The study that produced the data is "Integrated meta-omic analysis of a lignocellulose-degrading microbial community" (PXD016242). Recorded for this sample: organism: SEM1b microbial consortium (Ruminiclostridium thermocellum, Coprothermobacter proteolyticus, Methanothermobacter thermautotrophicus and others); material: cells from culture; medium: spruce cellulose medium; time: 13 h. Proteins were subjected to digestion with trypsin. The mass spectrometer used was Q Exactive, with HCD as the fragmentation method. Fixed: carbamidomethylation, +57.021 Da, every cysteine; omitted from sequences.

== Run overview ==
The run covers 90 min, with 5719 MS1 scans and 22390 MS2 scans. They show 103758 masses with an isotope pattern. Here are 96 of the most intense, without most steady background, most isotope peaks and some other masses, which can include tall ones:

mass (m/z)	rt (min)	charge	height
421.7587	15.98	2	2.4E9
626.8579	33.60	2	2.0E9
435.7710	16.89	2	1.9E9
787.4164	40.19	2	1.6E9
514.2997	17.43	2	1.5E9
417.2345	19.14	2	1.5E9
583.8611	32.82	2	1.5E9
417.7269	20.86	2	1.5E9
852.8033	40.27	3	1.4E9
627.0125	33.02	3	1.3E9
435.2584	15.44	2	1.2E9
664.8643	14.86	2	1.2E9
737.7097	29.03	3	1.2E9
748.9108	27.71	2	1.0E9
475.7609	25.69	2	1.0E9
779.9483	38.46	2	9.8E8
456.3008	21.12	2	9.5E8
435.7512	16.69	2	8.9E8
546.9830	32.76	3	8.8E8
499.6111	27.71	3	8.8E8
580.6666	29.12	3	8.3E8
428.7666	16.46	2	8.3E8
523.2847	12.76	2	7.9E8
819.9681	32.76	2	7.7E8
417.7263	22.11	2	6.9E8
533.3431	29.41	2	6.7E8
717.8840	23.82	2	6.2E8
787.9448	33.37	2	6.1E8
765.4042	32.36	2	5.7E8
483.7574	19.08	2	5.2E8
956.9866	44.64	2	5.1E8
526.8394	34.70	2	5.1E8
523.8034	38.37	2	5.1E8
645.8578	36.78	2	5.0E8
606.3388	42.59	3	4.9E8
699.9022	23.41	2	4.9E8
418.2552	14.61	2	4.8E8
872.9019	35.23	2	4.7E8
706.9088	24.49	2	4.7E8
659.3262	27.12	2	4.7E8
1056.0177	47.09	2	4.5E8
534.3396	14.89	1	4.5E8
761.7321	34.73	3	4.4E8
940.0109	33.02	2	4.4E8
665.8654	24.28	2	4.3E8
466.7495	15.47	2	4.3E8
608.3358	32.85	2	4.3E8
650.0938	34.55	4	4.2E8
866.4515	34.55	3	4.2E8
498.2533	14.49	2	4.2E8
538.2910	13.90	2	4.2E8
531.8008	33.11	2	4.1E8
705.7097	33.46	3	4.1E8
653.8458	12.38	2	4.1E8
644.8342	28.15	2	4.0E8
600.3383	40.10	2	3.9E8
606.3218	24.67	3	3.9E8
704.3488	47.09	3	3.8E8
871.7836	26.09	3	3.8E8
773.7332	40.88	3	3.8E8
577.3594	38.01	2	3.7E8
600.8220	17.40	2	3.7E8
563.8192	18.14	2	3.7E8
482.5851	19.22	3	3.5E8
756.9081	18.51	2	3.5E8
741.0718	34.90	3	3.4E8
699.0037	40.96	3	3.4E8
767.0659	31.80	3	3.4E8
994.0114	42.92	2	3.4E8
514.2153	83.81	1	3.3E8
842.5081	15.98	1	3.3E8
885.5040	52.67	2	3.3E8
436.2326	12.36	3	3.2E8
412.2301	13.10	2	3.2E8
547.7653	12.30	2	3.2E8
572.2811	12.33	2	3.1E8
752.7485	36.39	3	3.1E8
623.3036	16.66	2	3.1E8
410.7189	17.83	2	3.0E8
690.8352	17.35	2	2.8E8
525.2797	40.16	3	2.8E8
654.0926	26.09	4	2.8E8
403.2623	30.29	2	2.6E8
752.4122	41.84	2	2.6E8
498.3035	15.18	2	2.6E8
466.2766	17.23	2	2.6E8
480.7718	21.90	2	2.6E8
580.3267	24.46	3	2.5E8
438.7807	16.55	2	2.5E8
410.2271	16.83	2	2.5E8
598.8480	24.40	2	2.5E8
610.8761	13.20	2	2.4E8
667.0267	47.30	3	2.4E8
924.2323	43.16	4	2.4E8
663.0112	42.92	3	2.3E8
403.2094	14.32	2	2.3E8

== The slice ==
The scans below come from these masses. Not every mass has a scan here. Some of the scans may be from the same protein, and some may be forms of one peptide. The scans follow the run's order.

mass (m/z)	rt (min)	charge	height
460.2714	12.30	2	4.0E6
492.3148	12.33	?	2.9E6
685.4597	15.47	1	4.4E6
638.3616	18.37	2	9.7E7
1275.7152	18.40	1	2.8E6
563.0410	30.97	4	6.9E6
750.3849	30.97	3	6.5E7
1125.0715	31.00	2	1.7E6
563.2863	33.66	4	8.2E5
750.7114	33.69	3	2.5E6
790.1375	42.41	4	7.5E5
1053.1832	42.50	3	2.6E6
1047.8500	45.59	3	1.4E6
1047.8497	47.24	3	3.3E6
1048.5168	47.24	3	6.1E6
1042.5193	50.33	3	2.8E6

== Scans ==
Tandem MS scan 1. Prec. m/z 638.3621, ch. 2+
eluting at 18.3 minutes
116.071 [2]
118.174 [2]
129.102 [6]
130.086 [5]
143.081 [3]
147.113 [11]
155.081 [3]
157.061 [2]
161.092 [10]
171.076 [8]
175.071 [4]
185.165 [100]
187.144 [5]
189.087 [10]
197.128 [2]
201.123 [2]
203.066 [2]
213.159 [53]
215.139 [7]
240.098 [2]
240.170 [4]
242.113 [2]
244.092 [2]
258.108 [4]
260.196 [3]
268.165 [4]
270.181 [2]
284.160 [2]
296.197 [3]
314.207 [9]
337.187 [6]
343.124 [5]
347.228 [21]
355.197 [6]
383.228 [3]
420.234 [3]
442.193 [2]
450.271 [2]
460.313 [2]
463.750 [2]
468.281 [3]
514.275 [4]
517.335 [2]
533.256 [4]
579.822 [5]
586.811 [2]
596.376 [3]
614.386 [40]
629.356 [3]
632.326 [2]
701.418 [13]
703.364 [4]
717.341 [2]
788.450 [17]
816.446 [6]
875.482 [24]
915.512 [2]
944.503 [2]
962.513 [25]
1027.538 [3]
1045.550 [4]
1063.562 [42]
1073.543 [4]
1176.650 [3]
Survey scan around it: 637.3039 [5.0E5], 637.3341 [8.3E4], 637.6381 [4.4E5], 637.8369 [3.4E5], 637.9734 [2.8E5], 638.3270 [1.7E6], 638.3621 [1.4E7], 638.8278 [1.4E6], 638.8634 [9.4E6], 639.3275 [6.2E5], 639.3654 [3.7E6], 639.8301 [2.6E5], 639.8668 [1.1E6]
Proposed peptide: VLTSSSSPGISLK (prob. 99%)
Fragment ions:
116.071 [2] unassigned
118.174 [2] unassigned
129.102 [6] y1-H2O
130.086 [5] y1-NH3
143.081 [3] unassigned
147.113 [11] y1
155.081 [3] int(PG)
157.061 [2] int(SS-H2O)
161.092 [10] int(TS-CO)
171.076 [8] int(TS-H2O)
175.071 [4] int(SS)
185.165 [100] a2
187.144 [5] int(LT-CO)
189.087 [10] int(TS)
197.128 [2] int(LT-H2O)
201.123 [2] int(IS)
203.066 [2] unassigned
213.159 [53] b2
215.139 [7] int(LT)
240.098 [2] unassigned
240.170 [4] unassigned
242.113 [2] int(SPG)
244.092 [2] unassigned
258.108 [4] unassigned
260.196 [3] y2
268.165 [4] int(PGI)
270.181 [2] unassigned
284.160 [2] unassigned
296.197 [3] b3-H2O
314.207 [9] b3
337.187 [6] unassigned
343.124 [5] unassigned
347.228 [21] y3
355.197 [6] int(SPGI)
383.228 [3] b4-H2O
420.234 [3] unassigned
442.193 [2] unassigned
450.271 [2] unassigned
460.313 [2] y4
463.750 [2] unassigned
468.281 [3] int(PGISL)
514.275 [4] unassigned
517.335 [2] y5
533.256 [4] unassigned
579.822 [5] y12-H2O++
586.811 [2] unassigned
596.376 [3] y6-H2O
614.386 [40] y6
629.356 [3] p-H2O++
632.326 [2] unassigned
701.418 [13] y7
703.364 [4] unassigned
717.341 [2] unassigned
788.450 [17] y8
816.446 [6] unassigned
875.482 [24] y9
915.512 [2] unassigned
944.503 [2] y10-H2O
962.513 [25] y10
1027.538 [3] unassigned
1045.550 [4] y11-H2O
1063.562 [42] y11
1073.543 [4] unassigned
1176.650 [3] y12

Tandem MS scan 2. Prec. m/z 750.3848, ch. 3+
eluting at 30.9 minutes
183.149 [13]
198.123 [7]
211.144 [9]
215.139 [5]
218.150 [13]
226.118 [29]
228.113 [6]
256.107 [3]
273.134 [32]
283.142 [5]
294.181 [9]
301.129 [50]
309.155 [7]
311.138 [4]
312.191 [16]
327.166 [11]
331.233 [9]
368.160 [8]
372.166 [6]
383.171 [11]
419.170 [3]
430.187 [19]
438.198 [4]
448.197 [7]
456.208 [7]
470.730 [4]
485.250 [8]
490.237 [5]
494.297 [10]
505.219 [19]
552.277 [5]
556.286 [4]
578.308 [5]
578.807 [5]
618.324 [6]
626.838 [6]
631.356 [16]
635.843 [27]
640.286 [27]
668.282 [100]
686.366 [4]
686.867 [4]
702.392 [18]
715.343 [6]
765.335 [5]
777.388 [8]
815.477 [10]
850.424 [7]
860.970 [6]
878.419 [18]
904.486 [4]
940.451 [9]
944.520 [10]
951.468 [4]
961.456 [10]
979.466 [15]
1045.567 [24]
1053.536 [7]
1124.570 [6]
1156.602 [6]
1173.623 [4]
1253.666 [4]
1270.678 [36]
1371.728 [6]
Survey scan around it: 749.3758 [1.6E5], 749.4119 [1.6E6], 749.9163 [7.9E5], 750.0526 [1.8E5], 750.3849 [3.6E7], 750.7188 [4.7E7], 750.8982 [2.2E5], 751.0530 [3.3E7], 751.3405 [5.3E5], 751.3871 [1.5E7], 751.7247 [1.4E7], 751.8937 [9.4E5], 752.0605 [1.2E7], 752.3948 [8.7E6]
Proposed peptide: HYFGYPITPQTEIAHYLAK (prob. 99%)
Fragment ions:
183.149 [13] int(PI-CO)
198.123 [7] int(PQ-CO)
211.144 [9] int(PI)
215.139 [5] int(IT)
218.150 [13] y2
226.118 [29] int(PQ)
228.113 [6] unassigned
256.107 [3] unassigned
273.134 [32] a2
283.142 [5] int(YF-CO)
294.181 [9] int(PIT-H2O)
301.129 [50] b2
309.155 [7] int(TPQ-H2O)
311.138 [4] int(YF)
312.191 [16] int(PIT)
327.166 [11] int(TPQ)
331.233 [9] y3
368.160 [8] int(YFG)
372.166 [6] int(AHY)
383.171 [11] b6++
419.170 [3] unassigned
430.187 [19] b3-H2O
438.198 [4] unassigned
448.197 [7] b3
456.208 [7] int(PQTE)
470.730 [4] unassigned
485.250 [8] int(IAHY)
490.237 [5] b8++
494.297 [10] y4
505.219 [19] b4
552.277 [5] unassigned
556.286 [4] unassigned
578.308 [5] y10-H2O++
578.807 [5] y10-NH3++
618.324 [6] unassigned
626.838 [6] y11-H2O++
631.356 [16] y5
635.843 [27] y11++
640.286 [27] a5
668.282 [100] b5
686.366 [4] y12++
686.867 [4] y12++ iso1
702.392 [18] y6
715.343 [6] unassigned
765.335 [5] b6
777.388 [8] unassigned
815.477 [10] y7
850.424 [7] a7
860.970 [6] unassigned
878.419 [18] b7
904.486 [4] unassigned
940.451 [9] unassigned
944.520 [10] y8
951.468 [4] a8
961.456 [10] b8-H2O
979.466 [15] b8
1045.567 [24] y9
1053.536 [7] unassigned
1124.570 [6] unassigned
1156.602 [6] y10-NH3
1173.623 [4] y10
1253.666 [4] unassigned
1270.678 [36] y11
1371.728 [6] y12

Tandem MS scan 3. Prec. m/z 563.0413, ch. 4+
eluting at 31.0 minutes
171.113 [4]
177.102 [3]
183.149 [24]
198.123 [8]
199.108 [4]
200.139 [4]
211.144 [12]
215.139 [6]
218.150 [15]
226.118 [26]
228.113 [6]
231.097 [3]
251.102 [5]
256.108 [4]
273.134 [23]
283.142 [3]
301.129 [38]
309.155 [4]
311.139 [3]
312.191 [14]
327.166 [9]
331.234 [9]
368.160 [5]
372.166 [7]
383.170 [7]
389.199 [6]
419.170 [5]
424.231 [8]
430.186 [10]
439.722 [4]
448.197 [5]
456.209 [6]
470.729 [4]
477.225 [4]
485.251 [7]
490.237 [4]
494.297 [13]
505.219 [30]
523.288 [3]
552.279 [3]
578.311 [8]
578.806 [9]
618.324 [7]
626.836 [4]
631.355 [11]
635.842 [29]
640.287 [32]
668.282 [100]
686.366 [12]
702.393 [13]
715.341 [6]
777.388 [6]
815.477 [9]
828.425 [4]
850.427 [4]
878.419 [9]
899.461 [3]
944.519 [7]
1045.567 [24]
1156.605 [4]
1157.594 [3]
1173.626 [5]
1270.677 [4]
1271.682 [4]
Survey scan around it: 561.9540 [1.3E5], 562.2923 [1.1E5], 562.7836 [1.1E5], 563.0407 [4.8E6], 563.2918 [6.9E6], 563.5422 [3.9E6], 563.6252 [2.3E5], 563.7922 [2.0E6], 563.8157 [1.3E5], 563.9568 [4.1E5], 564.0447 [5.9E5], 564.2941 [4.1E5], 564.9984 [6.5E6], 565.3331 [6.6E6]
The same neutral mass as scan 2, in a different charge state and at about the same time. The peaks in common include scan 2's y6, y7, y8, y9, y10, y11, y11++ and y12++.
Proposed peptide: HYFGYPITPQTEIAHYLAK (prob. 99%)
Fragment ions:
171.113 [4] int(TP-CO)
177.102 [3] unassigned
183.149 [24] int(PI-CO)
198.123 [8] int(PQ-CO)
199.108 [4] int(TP)
200.139 [4] y2-H2O
211.144 [12] int(PI)
215.139 [6] int(IT)
218.150 [15] y2
226.118 [26] int(PQ)
228.113 [6] unassigned
231.097 [3] int(TE)
251.102 [5] unassigned
256.108 [4] unassigned
273.134 [23] a2
283.142 [3] int(YF-CO)
301.129 [38] b2
309.155 [4] int(TPQ-H2O)
311.139 [3] int(YF)
312.191 [14] int(PIT)
327.166 [9] int(TPQ)
331.234 [9] y3
368.160 [5] int(YFG)
372.166 [7] int(AHY)
383.170 [7] b6++
389.199 [6] unassigned
419.170 [5] unassigned
424.231 [8] y11+++
430.186 [10] b3-H2O
439.722 [4] unassigned
448.197 [5] b3
456.209 [6] int(PQTE)
470.729 [4] unassigned
477.225 [4] a4
485.251 [7] int(IAHY)
490.237 [4] b8++
494.297 [13] y4
505.219 [30] b4
523.288 [3] y9++
552.279 [3] unassigned
578.311 [8] y10-H2O++
578.806 [9] y10-NH3++
618.324 [7] unassigned
626.836 [4] y11-H2O++
631.355 [11] y5
635.842 [29] y11++
640.287 [32] a5
668.282 [100] b5
686.366 [12] y12++
702.393 [13] y6
715.341 [6] unassigned
777.388 [6] unassigned
815.477 [9] y7
828.425 [4] unassigned
850.427 [4] a7
878.419 [9] b7
899.461 [3] unassigned
944.519 [7] y8
1045.567 [24] y9
1156.605 [4] y10-NH3
1157.594 [3] unassigned
1173.626 [5] y10
1270.677 [4] y11
1271.682 [4] y11 iso1

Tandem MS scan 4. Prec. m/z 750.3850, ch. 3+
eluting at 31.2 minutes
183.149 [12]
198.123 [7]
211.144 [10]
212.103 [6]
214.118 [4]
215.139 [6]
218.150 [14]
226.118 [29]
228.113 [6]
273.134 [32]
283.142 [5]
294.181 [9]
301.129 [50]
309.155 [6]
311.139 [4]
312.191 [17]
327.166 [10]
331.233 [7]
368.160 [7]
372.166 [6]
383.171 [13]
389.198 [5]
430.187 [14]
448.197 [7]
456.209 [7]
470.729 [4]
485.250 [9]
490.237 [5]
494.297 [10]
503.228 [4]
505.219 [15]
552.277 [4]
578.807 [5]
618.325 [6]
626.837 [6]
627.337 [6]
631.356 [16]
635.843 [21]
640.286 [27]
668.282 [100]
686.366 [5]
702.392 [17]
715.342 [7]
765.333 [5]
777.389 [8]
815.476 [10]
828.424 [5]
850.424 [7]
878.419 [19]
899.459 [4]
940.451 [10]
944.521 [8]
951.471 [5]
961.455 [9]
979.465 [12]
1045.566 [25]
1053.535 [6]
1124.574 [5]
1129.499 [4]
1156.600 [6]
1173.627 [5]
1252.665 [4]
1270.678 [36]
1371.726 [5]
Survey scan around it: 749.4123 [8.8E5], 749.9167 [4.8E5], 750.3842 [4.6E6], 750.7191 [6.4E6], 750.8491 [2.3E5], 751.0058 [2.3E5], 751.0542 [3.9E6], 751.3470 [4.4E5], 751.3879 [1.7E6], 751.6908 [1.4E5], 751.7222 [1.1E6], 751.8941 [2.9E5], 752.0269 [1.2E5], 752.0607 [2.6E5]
Same precursor as scan 2 and at about the same time. Shared peaks include scan 2's y7, y8, y9, y10, y11, y11++, y12 and y12++.
Proposed peptide: HYFGYPITPQTEIAHYLAK (prob. 99%)
Fragment ions:
183.149 [12] int(PI-CO)
198.123 [7] int(PQ-CO)
211.144 [10] int(PI)
212.103 [6] unassigned
214.118 [4] unassigned
215.139 [6] int(IT)
218.150 [14] y2
226.118 [29] int(PQ)
228.113 [6] unassigned
273.134 [32] a2
283.142 [5] int(YF-CO)
294.181 [9] int(PIT-H2O)
301.129 [50] b2
309.155 [6] int(TPQ-H2O)
311.139 [4] int(YF)
312.191 [17] int(PIT)
327.166 [10] int(TPQ)
331.233 [7] y3
368.160 [7] int(YFG)
372.166 [6] int(AHY)
383.171 [13] b6++
389.198 [5] unassigned
430.187 [14] b3-H2O
448.197 [7] b3
456.209 [7] int(PQTE)
470.729 [4] unassigned
485.250 [9] int(IAHY)
490.237 [5] b8++
494.297 [10] y4
503.228 [4] unassigned
505.219 [15] b4
552.277 [4] unassigned
578.807 [5] y10-NH3++
618.325 [6] unassigned
626.837 [6] y11-H2O++
627.337 [6] y11-H2O++ iso1
631.356 [16] y5
635.843 [21] y11++
640.286 [27] a5
668.282 [100] b5
686.366 [5] y12++
702.392 [17] y6
715.342 [7] unassigned
765.333 [5] b6
777.389 [8] unassigned
815.476 [10] y7
828.424 [5] unassigned
850.424 [7] a7
878.419 [19] b7
899.459 [4] unassigned
940.451 [10] unassigned
944.521 [8] y8
951.471 [5] a8
961.455 [9] b8-H2O
979.465 [12] b8
1045.566 [25] y9
1053.535 [6] unassigned
1124.574 [5] unassigned
1129.499 [4] unassigned
1156.600 [6] y10-NH3
1173.627 [5] y10
1252.665 [4] y11-H2O
1270.678 [36] y11
1371.726 [5] y12

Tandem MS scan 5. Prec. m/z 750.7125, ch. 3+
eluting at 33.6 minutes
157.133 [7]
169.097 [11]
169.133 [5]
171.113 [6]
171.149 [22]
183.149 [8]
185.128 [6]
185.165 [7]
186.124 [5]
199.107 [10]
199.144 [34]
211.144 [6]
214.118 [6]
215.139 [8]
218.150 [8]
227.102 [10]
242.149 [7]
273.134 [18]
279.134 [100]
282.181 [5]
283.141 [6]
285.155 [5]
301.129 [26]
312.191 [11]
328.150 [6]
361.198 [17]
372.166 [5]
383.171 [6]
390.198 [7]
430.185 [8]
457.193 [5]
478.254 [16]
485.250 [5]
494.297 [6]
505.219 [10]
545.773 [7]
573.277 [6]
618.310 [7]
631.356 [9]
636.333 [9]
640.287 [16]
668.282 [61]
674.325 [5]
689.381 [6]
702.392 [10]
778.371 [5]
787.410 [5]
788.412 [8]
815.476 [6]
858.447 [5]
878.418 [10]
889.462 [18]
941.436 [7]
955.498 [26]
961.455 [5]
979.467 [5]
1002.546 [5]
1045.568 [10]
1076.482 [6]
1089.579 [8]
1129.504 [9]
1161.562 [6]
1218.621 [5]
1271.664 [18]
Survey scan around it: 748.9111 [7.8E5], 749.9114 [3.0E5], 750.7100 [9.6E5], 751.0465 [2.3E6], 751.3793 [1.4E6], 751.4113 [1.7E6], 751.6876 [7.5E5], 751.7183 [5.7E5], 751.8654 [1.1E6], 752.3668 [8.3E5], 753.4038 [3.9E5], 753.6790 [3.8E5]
Relative to scan 3, this peptide measures about 0.98 Da heavier. The peaks in common include scan 3's b6++, b7, y2, y4, y5, y6, y7 and y9. Shifted by that mass, divided by the ion's charge: that scan's y11 to 1271.66, y11++ to 636.33.
Proposed peptide: HYFGYPITPQ(deam)TEIAHYLAK (prob. 95%)
Fragment ions:
157.133 [7] unassigned
169.097 [11] unassigned
169.133 [5] unassigned
171.113 [6] unassigned
171.149 [22] unassigned
183.149 [8] unassigned
185.128 [6] unassigned
185.165 [7] unassigned
186.124 [5] unassigned
199.107 [10] unassigned
199.144 [34] unassigned
211.144 [6] unassigned
214.118 [6] unassigned
215.139 [8] unassigned
218.150 [8] y2
227.102 [10] unassigned
242.149 [7] unassigned
273.134 [18] a2
279.134 [100] unassigned
282.181 [5] unassigned
283.141 [6] unassigned
285.155 [5] unassigned
301.129 [26] b2
312.191 [11] int(PIT)
328.150 [6] int(TPQ(deam))
361.198 [17] unassigned
372.166 [5] int(AHY)
383.171 [6] b6++
390.198 [7] unassigned
430.185 [8] b3-H2O
457.193 [5] int(PQ(deam)TE)
478.254 [16] unassigned
485.250 [5] int(IAHY)
494.297 [6] y4
505.219 [10] b4
545.773 [7] unassigned
573.277 [6] unassigned
618.310 [7] unassigned
631.356 [9] y5
636.333 [9] y11++
640.287 [16] a5
668.282 [61] b5
674.325 [5] unassigned
689.381 [6] unassigned
702.392 [10] y6
778.371 [5] unassigned
787.410 [5] unassigned
788.412 [8] unassigned
815.476 [6] y7
858.447 [5] unassigned
878.418 [10] b7
889.462 [18] unassigned
941.436 [7] unassigned
955.498 [26] unassigned
961.455 [5] b8-H2O
979.467 [5] b8
1002.546 [5] unassigned
1045.568 [10] y9
1076.482 [6] unassigned
1089.579 [8] unassigned
1129.504 [9] unassigned
1161.562 [6] unassigned
1218.621 [5] unassigned
1271.664 [18] y11

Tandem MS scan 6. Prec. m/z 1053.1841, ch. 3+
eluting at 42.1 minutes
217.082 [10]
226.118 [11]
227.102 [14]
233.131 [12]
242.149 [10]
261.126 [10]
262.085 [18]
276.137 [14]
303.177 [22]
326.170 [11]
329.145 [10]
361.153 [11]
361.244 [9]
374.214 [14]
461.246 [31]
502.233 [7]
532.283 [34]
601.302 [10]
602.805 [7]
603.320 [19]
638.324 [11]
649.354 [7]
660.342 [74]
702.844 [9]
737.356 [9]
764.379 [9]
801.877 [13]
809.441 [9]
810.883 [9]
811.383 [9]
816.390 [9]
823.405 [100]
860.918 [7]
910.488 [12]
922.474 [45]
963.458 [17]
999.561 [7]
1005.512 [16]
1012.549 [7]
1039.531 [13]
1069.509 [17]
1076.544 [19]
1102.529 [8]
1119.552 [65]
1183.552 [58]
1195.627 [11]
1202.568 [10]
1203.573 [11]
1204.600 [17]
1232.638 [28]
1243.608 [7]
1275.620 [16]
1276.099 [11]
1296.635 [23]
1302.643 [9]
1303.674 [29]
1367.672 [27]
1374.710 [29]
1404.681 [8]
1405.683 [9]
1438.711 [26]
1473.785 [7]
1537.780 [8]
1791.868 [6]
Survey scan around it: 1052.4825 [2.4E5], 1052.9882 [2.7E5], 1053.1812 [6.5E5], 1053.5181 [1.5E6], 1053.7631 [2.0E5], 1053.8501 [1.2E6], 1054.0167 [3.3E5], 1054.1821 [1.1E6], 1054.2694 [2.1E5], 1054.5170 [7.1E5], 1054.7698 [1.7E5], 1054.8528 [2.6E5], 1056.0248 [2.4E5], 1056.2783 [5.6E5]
Proposed peptide: KM(ox)PEVGGTFIQAESEVAAINM(ox)VYGAASAGAR (prob. 99%)
Fragment ions:
217.082 [10] int(ES)
226.118 [11] unassigned
227.102 [14] int(PE)
233.131 [12] unassigned
242.149 [10] int(IQ)
261.126 [10] unassigned
262.085 [18] int(NM(ox))
276.137 [14] b2
303.177 [22] y3
326.170 [11] int(PEV)
329.145 [10] int(QAE)
361.153 [11] int(NM(ox)V)
361.244 [9] unassigned
374.214 [14] y4
461.246 [31] y5
502.233 [7] b4
532.283 [34] y6
601.302 [10] b5
602.805 [7] b11++
603.320 [19] y7
638.324 [11] b12++
649.354 [7] unassigned
660.342 [74] y8
702.844 [9] b13++
737.356 [9] b14-H2O++
764.379 [9] unassigned
801.877 [13] b15-H2O++
809.441 [9] unassigned
810.883 [9] b15++
811.383 [9] b15++ iso1
816.390 [9] b8
823.405 [100] y9
860.918 [7] unassigned
910.488 [12] unassigned
922.474 [45] y10
963.458 [17] b9
999.561 [7] unassigned
1005.512 [16] y11-CH4SO
1012.549 [7] b10-CH4SO
1039.531 [13] unassigned
1069.509 [17] y11
1076.544 [19] b10
1102.529 [8] unassigned
1119.552 [65] y12-CH4SO
1183.552 [58] y12
1195.627 [11] unassigned
1202.568 [10] unassigned
1203.573 [11] unassigned
1204.600 [17] b11
1232.638 [28] y13-CH4SO
1243.608 [7] unassigned
1275.620 [16] unassigned
1276.099 [11] unassigned
1296.635 [23] y13
1302.643 [9] unassigned
1303.674 [29] y14-CH4SO
1367.672 [27] y14
1374.710 [29] y15-CH4SO
1404.681 [8] b13
1405.683 [9] b13 iso1
1438.711 [26] y15
1473.785 [7] y16-CH4SO
1537.780 [8] y16
1791.868 [6] unassigned

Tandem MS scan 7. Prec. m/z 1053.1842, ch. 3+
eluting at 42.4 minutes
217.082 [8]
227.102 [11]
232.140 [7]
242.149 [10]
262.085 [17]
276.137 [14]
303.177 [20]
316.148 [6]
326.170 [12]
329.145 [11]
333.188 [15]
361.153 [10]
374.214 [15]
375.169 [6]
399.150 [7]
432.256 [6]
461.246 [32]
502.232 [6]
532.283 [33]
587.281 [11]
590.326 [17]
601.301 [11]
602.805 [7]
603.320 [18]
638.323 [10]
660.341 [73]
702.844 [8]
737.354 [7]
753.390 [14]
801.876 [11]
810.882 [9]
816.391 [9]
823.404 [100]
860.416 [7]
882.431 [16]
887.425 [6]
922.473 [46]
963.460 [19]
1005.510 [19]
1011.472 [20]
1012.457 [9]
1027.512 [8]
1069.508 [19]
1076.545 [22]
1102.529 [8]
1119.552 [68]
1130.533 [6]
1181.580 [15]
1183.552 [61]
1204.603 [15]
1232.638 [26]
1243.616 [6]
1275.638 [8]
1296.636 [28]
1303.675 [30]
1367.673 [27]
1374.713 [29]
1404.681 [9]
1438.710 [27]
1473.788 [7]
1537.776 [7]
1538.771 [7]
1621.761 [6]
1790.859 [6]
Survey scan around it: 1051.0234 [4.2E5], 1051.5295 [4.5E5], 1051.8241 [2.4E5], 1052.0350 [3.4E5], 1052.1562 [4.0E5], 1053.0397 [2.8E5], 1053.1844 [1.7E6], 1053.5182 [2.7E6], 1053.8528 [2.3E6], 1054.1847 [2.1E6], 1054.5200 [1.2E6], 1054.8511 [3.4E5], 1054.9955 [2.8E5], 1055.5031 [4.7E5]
The same precursor as scan 6 and at about the same time. The peaks in common include scan 6's y9, y10, y11, y12, y13, y14, y15 and y16.
Proposed peptide: KM(ox)PEVGGTFIQAESEVAAINM(ox)VYGAASAGAR (prob. 99%)
Fragment ions:
217.082 [8] int(ES)
227.102 [11] int(PE)
232.140 [7] unassigned
242.149 [10] int(IQ)
262.085 [17] int(NM(ox))
276.137 [14] b2
303.177 [20] y3
316.148 [6] int(SEV)
326.170 [12] int(PEV)
329.145 [11] int(QAE)
333.188 [15] unassigned
361.153 [10] int(NM(ox)V)
374.214 [15] y4
375.169 [6] int(INM(ox))
399.150 [7] unassigned
432.256 [6] unassigned
461.246 [32] y5
502.232 [6] b4
532.283 [33] y6
587.281 [11] unassigned
590.326 [17] unassigned
601.301 [11] b5
602.805 [7] b11++
603.320 [18] y7
638.323 [10] b12++
660.341 [73] y8
702.844 [8] b13++
737.354 [7] b14-H2O++
753.390 [14] unassigned
801.876 [11] b15-H2O++
810.882 [9] b15++
816.391 [9] b8
823.404 [100] y9
860.416 [7] b16++
882.431 [16] unassigned
887.425 [6] b17-NH3++
922.473 [46] y10
963.460 [19] b9
1005.510 [19] y11-CH4SO
1011.472 [20] unassigned
1012.457 [9] unassigned
1027.512 [8] unassigned
1069.508 [19] y11
1076.545 [22] b10
1102.529 [8] unassigned
1119.552 [68] y12-CH4SO
1130.533 [6] unassigned
1181.580 [15] unassigned
1183.552 [61] y12
1204.603 [15] b11
1232.638 [26] y13-CH4SO
1243.616 [6] unassigned
1275.638 [8] b12
1296.636 [28] y13
1303.675 [30] y14-CH4SO
1367.673 [27] y14
1374.713 [29] y15-CH4SO
1404.681 [9] b13
1438.710 [27] y15
1473.788 [7] y16-CH4SO
1537.776 [7] y16
1538.771 [7] y16 iso1
1621.761 [6] unassigned
1790.859 [6] b17

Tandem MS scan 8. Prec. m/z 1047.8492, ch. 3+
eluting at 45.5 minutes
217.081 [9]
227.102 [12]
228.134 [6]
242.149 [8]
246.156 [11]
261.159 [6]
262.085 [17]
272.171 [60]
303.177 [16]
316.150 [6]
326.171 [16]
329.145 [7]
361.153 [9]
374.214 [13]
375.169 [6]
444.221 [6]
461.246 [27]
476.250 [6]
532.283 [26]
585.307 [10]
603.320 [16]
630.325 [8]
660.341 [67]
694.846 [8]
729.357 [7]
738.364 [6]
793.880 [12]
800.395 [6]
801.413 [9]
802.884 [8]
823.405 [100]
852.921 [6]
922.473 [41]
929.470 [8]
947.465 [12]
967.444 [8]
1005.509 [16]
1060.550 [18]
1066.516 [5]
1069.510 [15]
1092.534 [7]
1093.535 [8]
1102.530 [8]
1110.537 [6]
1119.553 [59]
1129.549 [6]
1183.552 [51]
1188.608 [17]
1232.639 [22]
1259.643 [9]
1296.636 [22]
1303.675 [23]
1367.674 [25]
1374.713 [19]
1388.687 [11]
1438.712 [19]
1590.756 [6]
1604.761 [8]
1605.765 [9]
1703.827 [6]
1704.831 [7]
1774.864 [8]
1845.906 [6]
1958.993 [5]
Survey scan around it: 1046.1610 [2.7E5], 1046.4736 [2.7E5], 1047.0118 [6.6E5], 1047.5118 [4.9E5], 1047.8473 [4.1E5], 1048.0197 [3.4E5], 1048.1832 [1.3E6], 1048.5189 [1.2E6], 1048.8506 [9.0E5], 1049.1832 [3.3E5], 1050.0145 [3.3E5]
Against scan 6, the neutral mass is about 16.00 Da lighter. Shared peaks include scan 6's y8, y9, y10, y11, y12, y13, y14 and y15. Moved by the same mass: that scan's b5 to 585.31, b8 to 800.40, b9 to 947.47, b10 to 1060.55, b11 to 1188.61.
Proposed peptide: KMPEVGGTFIQAESEVAAINM(ox)VYGAASAGAR (prob. 99%)
Fragment ions:
217.081 [9] int(ES)
227.102 [12] int(PE)
228.134 [6] int(IN)
242.149 [8] int(IQ)
246.156 [11] y2
261.159 [6] int(FI)
262.085 [17] int(NM(ox))
272.171 [60] unassigned
303.177 [16] y3
316.150 [6] int(SEV)
326.171 [16] int(PEV)
329.145 [7] int(QAE)
361.153 [9] int(NM(ox)V)
374.214 [13] y4
375.169 [6] int(INM(ox))
444.221 [6] y5-NH3
461.246 [27] y5
476.250 [6] unassigned
532.283 [26] y6
585.307 [10] b5
603.320 [16] y7
630.325 [8] b12++
660.341 [67] y8
694.846 [8] b13++
729.357 [7] b14-H2O++
738.364 [6] b14++
793.880 [12] b15-H2O++
800.395 [6] b8
801.413 [9] unassigned
802.884 [8] b15++
823.405 [100] y9
852.921 [6] unassigned
922.473 [41] y10
929.470 [8] unassigned
947.465 [12] b9
967.444 [8] unassigned
1005.509 [16] y11-CH4SO
1060.550 [18] b10
1066.516 [5] unassigned
1069.510 [15] y11
1092.534 [7] unassigned
1093.535 [8] unassigned
1102.530 [8] unassigned
1110.537 [6] b21++
1119.553 [59] y12-CH4SO
1129.549 [6] unassigned
1183.552 [51] y12
1188.608 [17] b11
1232.639 [22] y13-CH4SO
1259.643 [9] b12
1296.636 [22] y13
1303.675 [23] y14-CH4SO
1367.674 [25] y14
1374.713 [19] y15-CH4SO
1388.687 [11] b13
1438.712 [19] y15
1590.756 [6] unassigned
1604.761 [8] b15
1605.765 [9] b15 iso1
1703.827 [6] b16
1704.831 [7] b16 iso1
1774.864 [8] b17
1845.906 [6] b18
1958.993 [5] b19

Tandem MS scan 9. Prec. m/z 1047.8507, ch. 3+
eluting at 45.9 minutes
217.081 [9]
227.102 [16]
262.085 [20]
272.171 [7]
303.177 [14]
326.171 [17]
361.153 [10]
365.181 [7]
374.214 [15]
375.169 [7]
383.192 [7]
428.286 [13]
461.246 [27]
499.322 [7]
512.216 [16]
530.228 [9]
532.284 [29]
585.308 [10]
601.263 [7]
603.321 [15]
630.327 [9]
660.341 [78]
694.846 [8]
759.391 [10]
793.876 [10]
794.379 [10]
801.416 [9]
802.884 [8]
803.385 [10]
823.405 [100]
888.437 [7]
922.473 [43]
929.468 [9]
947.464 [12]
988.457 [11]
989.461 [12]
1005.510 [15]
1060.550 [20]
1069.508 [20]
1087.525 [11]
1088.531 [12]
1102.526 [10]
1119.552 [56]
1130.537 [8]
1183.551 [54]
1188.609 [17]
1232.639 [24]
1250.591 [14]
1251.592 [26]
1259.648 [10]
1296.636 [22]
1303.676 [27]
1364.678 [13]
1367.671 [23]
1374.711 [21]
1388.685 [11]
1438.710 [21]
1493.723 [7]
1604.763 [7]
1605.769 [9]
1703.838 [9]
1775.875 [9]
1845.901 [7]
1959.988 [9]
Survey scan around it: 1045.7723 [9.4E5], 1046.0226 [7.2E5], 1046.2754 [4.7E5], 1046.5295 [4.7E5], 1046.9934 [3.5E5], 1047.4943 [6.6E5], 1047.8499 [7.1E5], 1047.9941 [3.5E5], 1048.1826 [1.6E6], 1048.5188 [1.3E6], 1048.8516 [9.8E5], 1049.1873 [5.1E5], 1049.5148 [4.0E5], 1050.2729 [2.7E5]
Same precursor as scan 8 and at about the same time. Recurring here: that scan's y8, y9, y10, y11, y12, y13, y14 and y15.
Proposed peptide: KMPEVGGTFIQAESEVAAINM(ox)VYGAASAGAR (prob. 99%)
Fragment ions:
217.081 [9] int(ES)
227.102 [16] int(PE)
262.085 [20] int(NM(ox))
272.171 [7] unassigned
303.177 [14] y3
326.171 [17] int(PEV)
361.153 [10] int(NM(ox)V)
365.181 [7] unassigned
374.214 [15] y4
375.169 [7] int(INM(ox))
383.192 [7] int(PEVG)
428.286 [13] unassigned
461.246 [27] y5
499.322 [7] unassigned
512.216 [16] unassigned
530.228 [9] unassigned
532.284 [29] y6
585.308 [10] b5
601.263 [7] unassigned
603.321 [15] y7
630.327 [9] b12++
660.341 [78] y8
694.846 [8] b13++
759.391 [10] unassigned
793.876 [10] b15-H2O++
794.379 [10] b15-H2O++ iso1
801.416 [9] unassigned
802.884 [8] b15++
803.385 [10] b15++ iso1
823.405 [100] y9
888.437 [7] unassigned
922.473 [43] y10
929.468 [9] unassigned
947.464 [12] b9
988.457 [11] unassigned
989.461 [12] unassigned
1005.510 [15] y11-CH4SO
1060.550 [20] b10
1069.508 [20] y11
1087.525 [11] unassigned
1088.531 [12] unassigned
1102.526 [10] unassigned
1119.552 [56] y12-CH4SO
1130.537 [8] unassigned
1183.551 [54] y12
1188.609 [17] b11
1232.639 [24] y13-CH4SO
1250.591 [14] unassigned
1251.592 [26] unassigned
1259.648 [10] b12
1296.636 [22] y13
1303.676 [27] y14-CH4SO
1364.678 [13] unassigned
1367.671 [23] y14
1374.711 [21] y15-CH4SO
1388.685 [11] b13
1438.710 [21] y15
1493.723 [7] unassigned
1604.763 [7] b15
1605.769 [9] b15 iso1
1703.838 [9] b16
1775.875 [9] unassigned
1845.901 [7] b18
1959.988 [9] unassigned

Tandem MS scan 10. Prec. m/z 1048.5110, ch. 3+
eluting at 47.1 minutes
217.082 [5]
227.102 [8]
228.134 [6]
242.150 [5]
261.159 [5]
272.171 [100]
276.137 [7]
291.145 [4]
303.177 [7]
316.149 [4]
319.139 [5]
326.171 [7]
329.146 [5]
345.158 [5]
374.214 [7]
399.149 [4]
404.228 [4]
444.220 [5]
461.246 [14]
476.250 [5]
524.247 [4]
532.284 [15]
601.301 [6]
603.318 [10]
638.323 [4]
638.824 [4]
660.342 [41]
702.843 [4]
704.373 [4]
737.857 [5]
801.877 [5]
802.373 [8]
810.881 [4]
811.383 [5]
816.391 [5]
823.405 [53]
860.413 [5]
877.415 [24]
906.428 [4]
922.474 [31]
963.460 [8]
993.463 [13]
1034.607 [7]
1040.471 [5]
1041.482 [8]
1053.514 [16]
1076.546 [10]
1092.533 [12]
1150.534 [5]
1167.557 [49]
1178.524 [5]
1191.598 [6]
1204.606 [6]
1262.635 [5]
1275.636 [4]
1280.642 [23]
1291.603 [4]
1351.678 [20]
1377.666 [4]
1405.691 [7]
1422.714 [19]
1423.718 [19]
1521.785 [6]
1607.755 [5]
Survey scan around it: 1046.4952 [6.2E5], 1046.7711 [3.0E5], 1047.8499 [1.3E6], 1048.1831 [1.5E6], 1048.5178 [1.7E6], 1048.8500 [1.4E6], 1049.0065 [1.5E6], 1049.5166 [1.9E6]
Proposed peptide: KM(ox)PEVGGTFIQAESEVAAINMVYGAASAGAR as its M+2 isotope (prob. 90%)
Fragment ions:
217.082 [5] int(ES)
227.102 [8] int(PE)
228.134 [6] int(IN)
242.150 [5] int(IQ)
261.159 [5] int(FI)
272.171 [100] unassigned
276.137 [7] b2
291.145 [4] unassigned
303.177 [7] y3
316.149 [4] int(SEV)
319.139 [5] unassigned
326.171 [7] int(PEV)
329.146 [5] int(QAE)
345.158 [5] int(NMV)
374.214 [7] y4
399.149 [4] unassigned
404.228 [4] unassigned
444.220 [5] y5-NH3
461.246 [14] y5
476.250 [5] unassigned
524.247 [4] unassigned
532.284 [15] y6
601.301 [6] b5
603.318 [10] y7
638.323 [4] b12++
638.824 [4] b12++ iso1
660.342 [41] y8
702.843 [4] b13++
704.373 [4] unassigned
737.857 [5] unassigned
801.877 [5] b15-H2O++
802.373 [8] b15-NH3++
810.881 [4] b15++
811.383 [5] b15++ iso1
816.391 [5] b8
823.405 [53] y9
860.413 [5] b16++
877.415 [24] unassigned
906.428 [4] unassigned
922.474 [31] y10
963.460 [8] b9
993.463 [13] unassigned
1034.607 [7] unassigned
1040.471 [5] unassigned
1041.482 [8] unassigned
1053.514 [16] y11
1076.546 [10] b10
1092.533 [12] unassigned
1150.534 [5] y12-NH3
1167.557 [49] y12
1178.524 [5] unassigned
1191.598 [6] unassigned
1204.606 [6] b11
1262.635 [5] y13-H2O
1275.636 [4] b12
1280.642 [23] y13
1291.603 [4] unassigned
1351.678 [20] y14
1377.666 [4] unassigned
1405.691 [7] y15-NH3
1422.714 [19] y15
1423.718 [19] y15 iso1
1521.785 [6] y16
1607.755 [5] unassigned

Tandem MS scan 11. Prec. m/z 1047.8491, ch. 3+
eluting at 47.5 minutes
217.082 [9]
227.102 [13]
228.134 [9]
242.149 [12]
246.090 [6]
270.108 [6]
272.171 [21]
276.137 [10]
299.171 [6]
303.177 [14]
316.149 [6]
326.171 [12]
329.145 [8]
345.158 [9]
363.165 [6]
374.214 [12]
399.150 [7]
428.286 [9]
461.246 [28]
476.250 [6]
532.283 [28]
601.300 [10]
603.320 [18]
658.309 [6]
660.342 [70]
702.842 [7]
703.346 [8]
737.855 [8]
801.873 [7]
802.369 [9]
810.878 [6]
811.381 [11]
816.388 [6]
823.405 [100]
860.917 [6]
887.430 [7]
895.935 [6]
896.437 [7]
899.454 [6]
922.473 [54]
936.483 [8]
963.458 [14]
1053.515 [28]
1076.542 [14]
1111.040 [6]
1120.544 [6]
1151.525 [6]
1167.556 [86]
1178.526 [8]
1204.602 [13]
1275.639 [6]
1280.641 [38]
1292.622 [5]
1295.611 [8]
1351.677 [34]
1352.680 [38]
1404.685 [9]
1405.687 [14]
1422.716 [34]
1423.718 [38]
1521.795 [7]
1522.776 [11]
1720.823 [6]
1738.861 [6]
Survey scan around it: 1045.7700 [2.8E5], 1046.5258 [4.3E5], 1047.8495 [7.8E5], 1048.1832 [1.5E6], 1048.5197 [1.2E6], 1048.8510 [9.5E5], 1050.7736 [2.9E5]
The same precursor as scan 8, but 2 min later. A modification may sit on another residue here, which would move the fragments between the two sites. The peaks in common include scan 8's y3, y4, y5, y6, y7, y8, y9 and y10.
Proposed peptide: KM(ox)PEVGGTFIQAESEVAAINMVYGAASAGAR (prob. 99%)
Fragment ions:
217.082 [9] int(ES)
227.102 [13] int(PE)
228.134 [9] int(IN)
242.149 [12] int(IQ)
246.090 [6] int(NM)
270.108 [6] unassigned
272.171 [21] unassigned
276.137 [10] b2
299.171 [6] int(AIN)
303.177 [14] y3
316.149 [6] int(SEV)
326.171 [12] int(PEV)
329.145 [8] int(QAE)
345.158 [9] int(NMV)
363.165 [6] int(GGTF)
374.214 [12] y4
399.150 [7] unassigned
428.286 [9] unassigned
461.246 [28] y5
476.250 [6] unassigned
532.283 [28] y6
601.300 [10] b5
603.320 [18] y7
658.309 [6] unassigned
660.342 [70] y8
702.842 [7] b13++
703.346 [8] y15-NH3++
737.855 [8] unassigned
801.873 [7] b15-H2O++
802.369 [9] b15-NH3++
810.878 [6] b15++
811.381 [11] b15++ iso1
816.388 [6] b8
823.405 [100] y9
860.917 [6] y18-NH3++
887.430 [7] unassigned
895.935 [6] b17++
896.437 [7] b17++ iso1
899.454 [6] unassigned
922.473 [54] y10
936.483 [8] unassigned
963.458 [14] b9
1053.515 [28] y11
1076.542 [14] b10
1111.040 [6] unassigned
1120.544 [6] unassigned
1151.525 [6] unassigned
1167.556 [86] y12
1178.526 [8] unassigned
1204.602 [13] b11
1275.639 [6] b12
1280.641 [38] y13
1292.622 [5] unassigned
1295.611 [8] unassigned
1351.677 [34] y14
1352.680 [38] y14 iso1
1404.685 [9] b13
1405.687 [14] y15-NH3
1422.716 [34] y15
1423.718 [38] y15 iso1
1521.795 [7] y16
1522.776 [11] unassigned
1720.823 [6] y18-NH3
1738.861 [6] unassigned

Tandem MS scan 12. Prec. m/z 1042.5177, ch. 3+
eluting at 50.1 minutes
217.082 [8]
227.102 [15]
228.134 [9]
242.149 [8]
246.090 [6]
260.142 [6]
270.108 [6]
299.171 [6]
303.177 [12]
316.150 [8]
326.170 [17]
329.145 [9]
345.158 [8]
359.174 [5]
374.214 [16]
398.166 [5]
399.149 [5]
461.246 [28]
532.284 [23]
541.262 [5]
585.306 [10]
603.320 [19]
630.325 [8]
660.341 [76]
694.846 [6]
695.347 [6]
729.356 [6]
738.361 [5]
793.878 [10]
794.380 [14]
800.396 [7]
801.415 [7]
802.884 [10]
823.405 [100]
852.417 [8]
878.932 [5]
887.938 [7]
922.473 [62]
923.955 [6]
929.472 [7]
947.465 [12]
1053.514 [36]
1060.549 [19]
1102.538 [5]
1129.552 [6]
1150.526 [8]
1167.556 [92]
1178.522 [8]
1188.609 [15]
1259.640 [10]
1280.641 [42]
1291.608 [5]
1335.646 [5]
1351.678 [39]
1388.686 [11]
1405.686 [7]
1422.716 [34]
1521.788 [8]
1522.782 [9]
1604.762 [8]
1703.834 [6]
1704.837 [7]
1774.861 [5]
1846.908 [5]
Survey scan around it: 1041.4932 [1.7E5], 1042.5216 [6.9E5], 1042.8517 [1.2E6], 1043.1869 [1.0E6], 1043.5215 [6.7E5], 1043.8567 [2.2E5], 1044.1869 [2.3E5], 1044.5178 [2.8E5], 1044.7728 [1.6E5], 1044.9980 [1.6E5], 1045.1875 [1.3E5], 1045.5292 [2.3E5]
Relative to scan 11, the neutral mass is about 15.99 Da lighter. Shared peaks include that scan's y9, y10, y11, y12, y13, y14, y15 and y16. Shifted by that mass: scan 11's b2 to 260.14, b5 to 585.31, b8 to 800.40, b9 to 947.47, b10 to 1060.55.
Proposed peptide: KMPEVGGTFIQAESEVAAINMVYGAASAGAR (prob. 99%)
Fragment ions:
217.082 [8] int(ES)
227.102 [15] int(PE)
228.134 [9] int(IN)
242.149 [8] int(IQ)
246.090 [6] int(NM)
260.142 [6] b2
270.108 [6] unassigned
299.171 [6] int(AIN)
303.177 [12] y3
316.150 [8] int(SEV)
326.170 [17] int(PEV)
329.145 [9] int(QAE)
345.158 [8] int(NMV)
359.174 [5] int(INM)
374.214 [16] y4
398.166 [5] unassigned
399.149 [5] unassigned
461.246 [28] y5
532.284 [23] y6
541.262 [5] int(PEVGGT)
585.306 [10] b5
603.320 [19] y7
630.325 [8] b12++
660.341 [76] y8
694.846 [6] b13++
695.347 [6] b13++ iso1
729.356 [6] b14-H2O++
738.361 [5] b14++
793.878 [10] b15-H2O++
794.380 [14] b15-H2O++ iso1
800.396 [7] b8
801.415 [7] unassigned
802.884 [10] b15++
823.405 [100] y9
852.417 [8] b16++
878.932 [5] b17-H2O++
887.938 [7] b17++
922.473 [62] y10
923.955 [6] unassigned
929.472 [7] unassigned
947.465 [12] b9
1053.514 [36] y11
1060.549 [19] b10
1102.538 [5] b21++
1129.552 [6] unassigned
1150.526 [8] y12-NH3
1167.556 [92] y12
1178.522 [8] unassigned
1188.609 [15] b11
1259.640 [10] b12
1280.641 [42] y13
1291.608 [5] unassigned
1335.646 [5] unassigned
1351.678 [39] y14
1388.686 [11] b13
1405.686 [7] y15-NH3
1422.716 [34] y15
1521.788 [8] y16
1522.782 [9] y16 iso1
1604.762 [8] b15
1703.834 [6] b16
1704.837 [7] b16 iso1
1774.861 [5] b17
1846.908 [5] unassigned

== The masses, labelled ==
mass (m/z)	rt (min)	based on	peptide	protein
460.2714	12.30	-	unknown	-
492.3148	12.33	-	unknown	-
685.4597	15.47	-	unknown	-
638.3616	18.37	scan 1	VLTSSSSPGISLK	Pyruvate flavodoxin/ferredoxin oxidoreductase domain protein (A3DDS1)
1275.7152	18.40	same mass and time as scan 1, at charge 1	VLTSSSSPGISLK	Pyruvate flavodoxin/ferredoxin oxidoreductase domain protein (A3DDS1)
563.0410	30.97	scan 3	HYFGYPITPQTEIAHYLAK	Pyruvate flavodoxin/ferredoxin oxidoreductase domain protein (A3DDS1)
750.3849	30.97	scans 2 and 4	HYFGYPITPQTEIAHYLAK	Pyruvate flavodoxin/ferredoxin oxidoreductase domain protein (A3DDS1)
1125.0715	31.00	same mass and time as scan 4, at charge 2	HYFGYPITPQTEIAHYLAK	Pyruvate flavodoxin/ferredoxin oxidoreductase domain protein (A3DDS1)
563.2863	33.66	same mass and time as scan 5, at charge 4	HYFGYPITPQ(deam)TEIAHYLAK	Pyruvate flavodoxin/ferredoxin oxidoreductase domain protein (A3DDS1)
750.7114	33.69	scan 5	HYFGYPITPQ(deam)TEIAHYLAK	Pyruvate flavodoxin/ferredoxin oxidoreductase domain protein (A3DDS1)
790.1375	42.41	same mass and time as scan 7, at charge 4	KM(ox)PEVGGTFIQAESEVAAINM(ox)VYGAASAGAR	Pyruvate flavodoxin/ferredoxin oxidoreductase domain protein (A3DDS1)
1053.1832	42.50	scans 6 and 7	KM(ox)PEVGGTFIQAESEVAAINM(ox)VYGAASAGAR	Pyruvate flavodoxin/ferredoxin oxidoreductase domain protein (A3DDS1)
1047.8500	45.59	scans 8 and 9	KMPEVGGTFIQAESEVAAINM(ox)VYGAASAGAR	Pyruvate flavodoxin/ferredoxin oxidoreductase domain protein (A3DDS1)
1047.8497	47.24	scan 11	KM(ox)PEVGGTFIQAESEVAAINMVYGAASAGAR	Pyruvate flavodoxin/ferredoxin oxidoreductase domain protein (A3DDS1)
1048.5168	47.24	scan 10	KM(ox)PEVGGTFIQAESEVAAINMVYGAASAGAR as its M+2 isotope	Pyruvate flavodoxin/ferredoxin oxidoreductase domain protein (A3DDS1)
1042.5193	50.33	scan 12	KMPEVGGTFIQAESEVAAINMVYGAASAGAR	Pyruvate flavodoxin/ferredoxin oxidoreductase domain protein (A3DDS1)

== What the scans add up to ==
- Scans 1, 2, 3, 4, 5, 6, 7, 8, 9, 10, 11 and 12: 3 peptides of Pyruvate flavodoxin/ferredoxin oxidoreductase domain protein (Cthe_0866, A3DDS1, Acetivibrio thermocellus). These scans cover residues 18-80 of its 346 residues.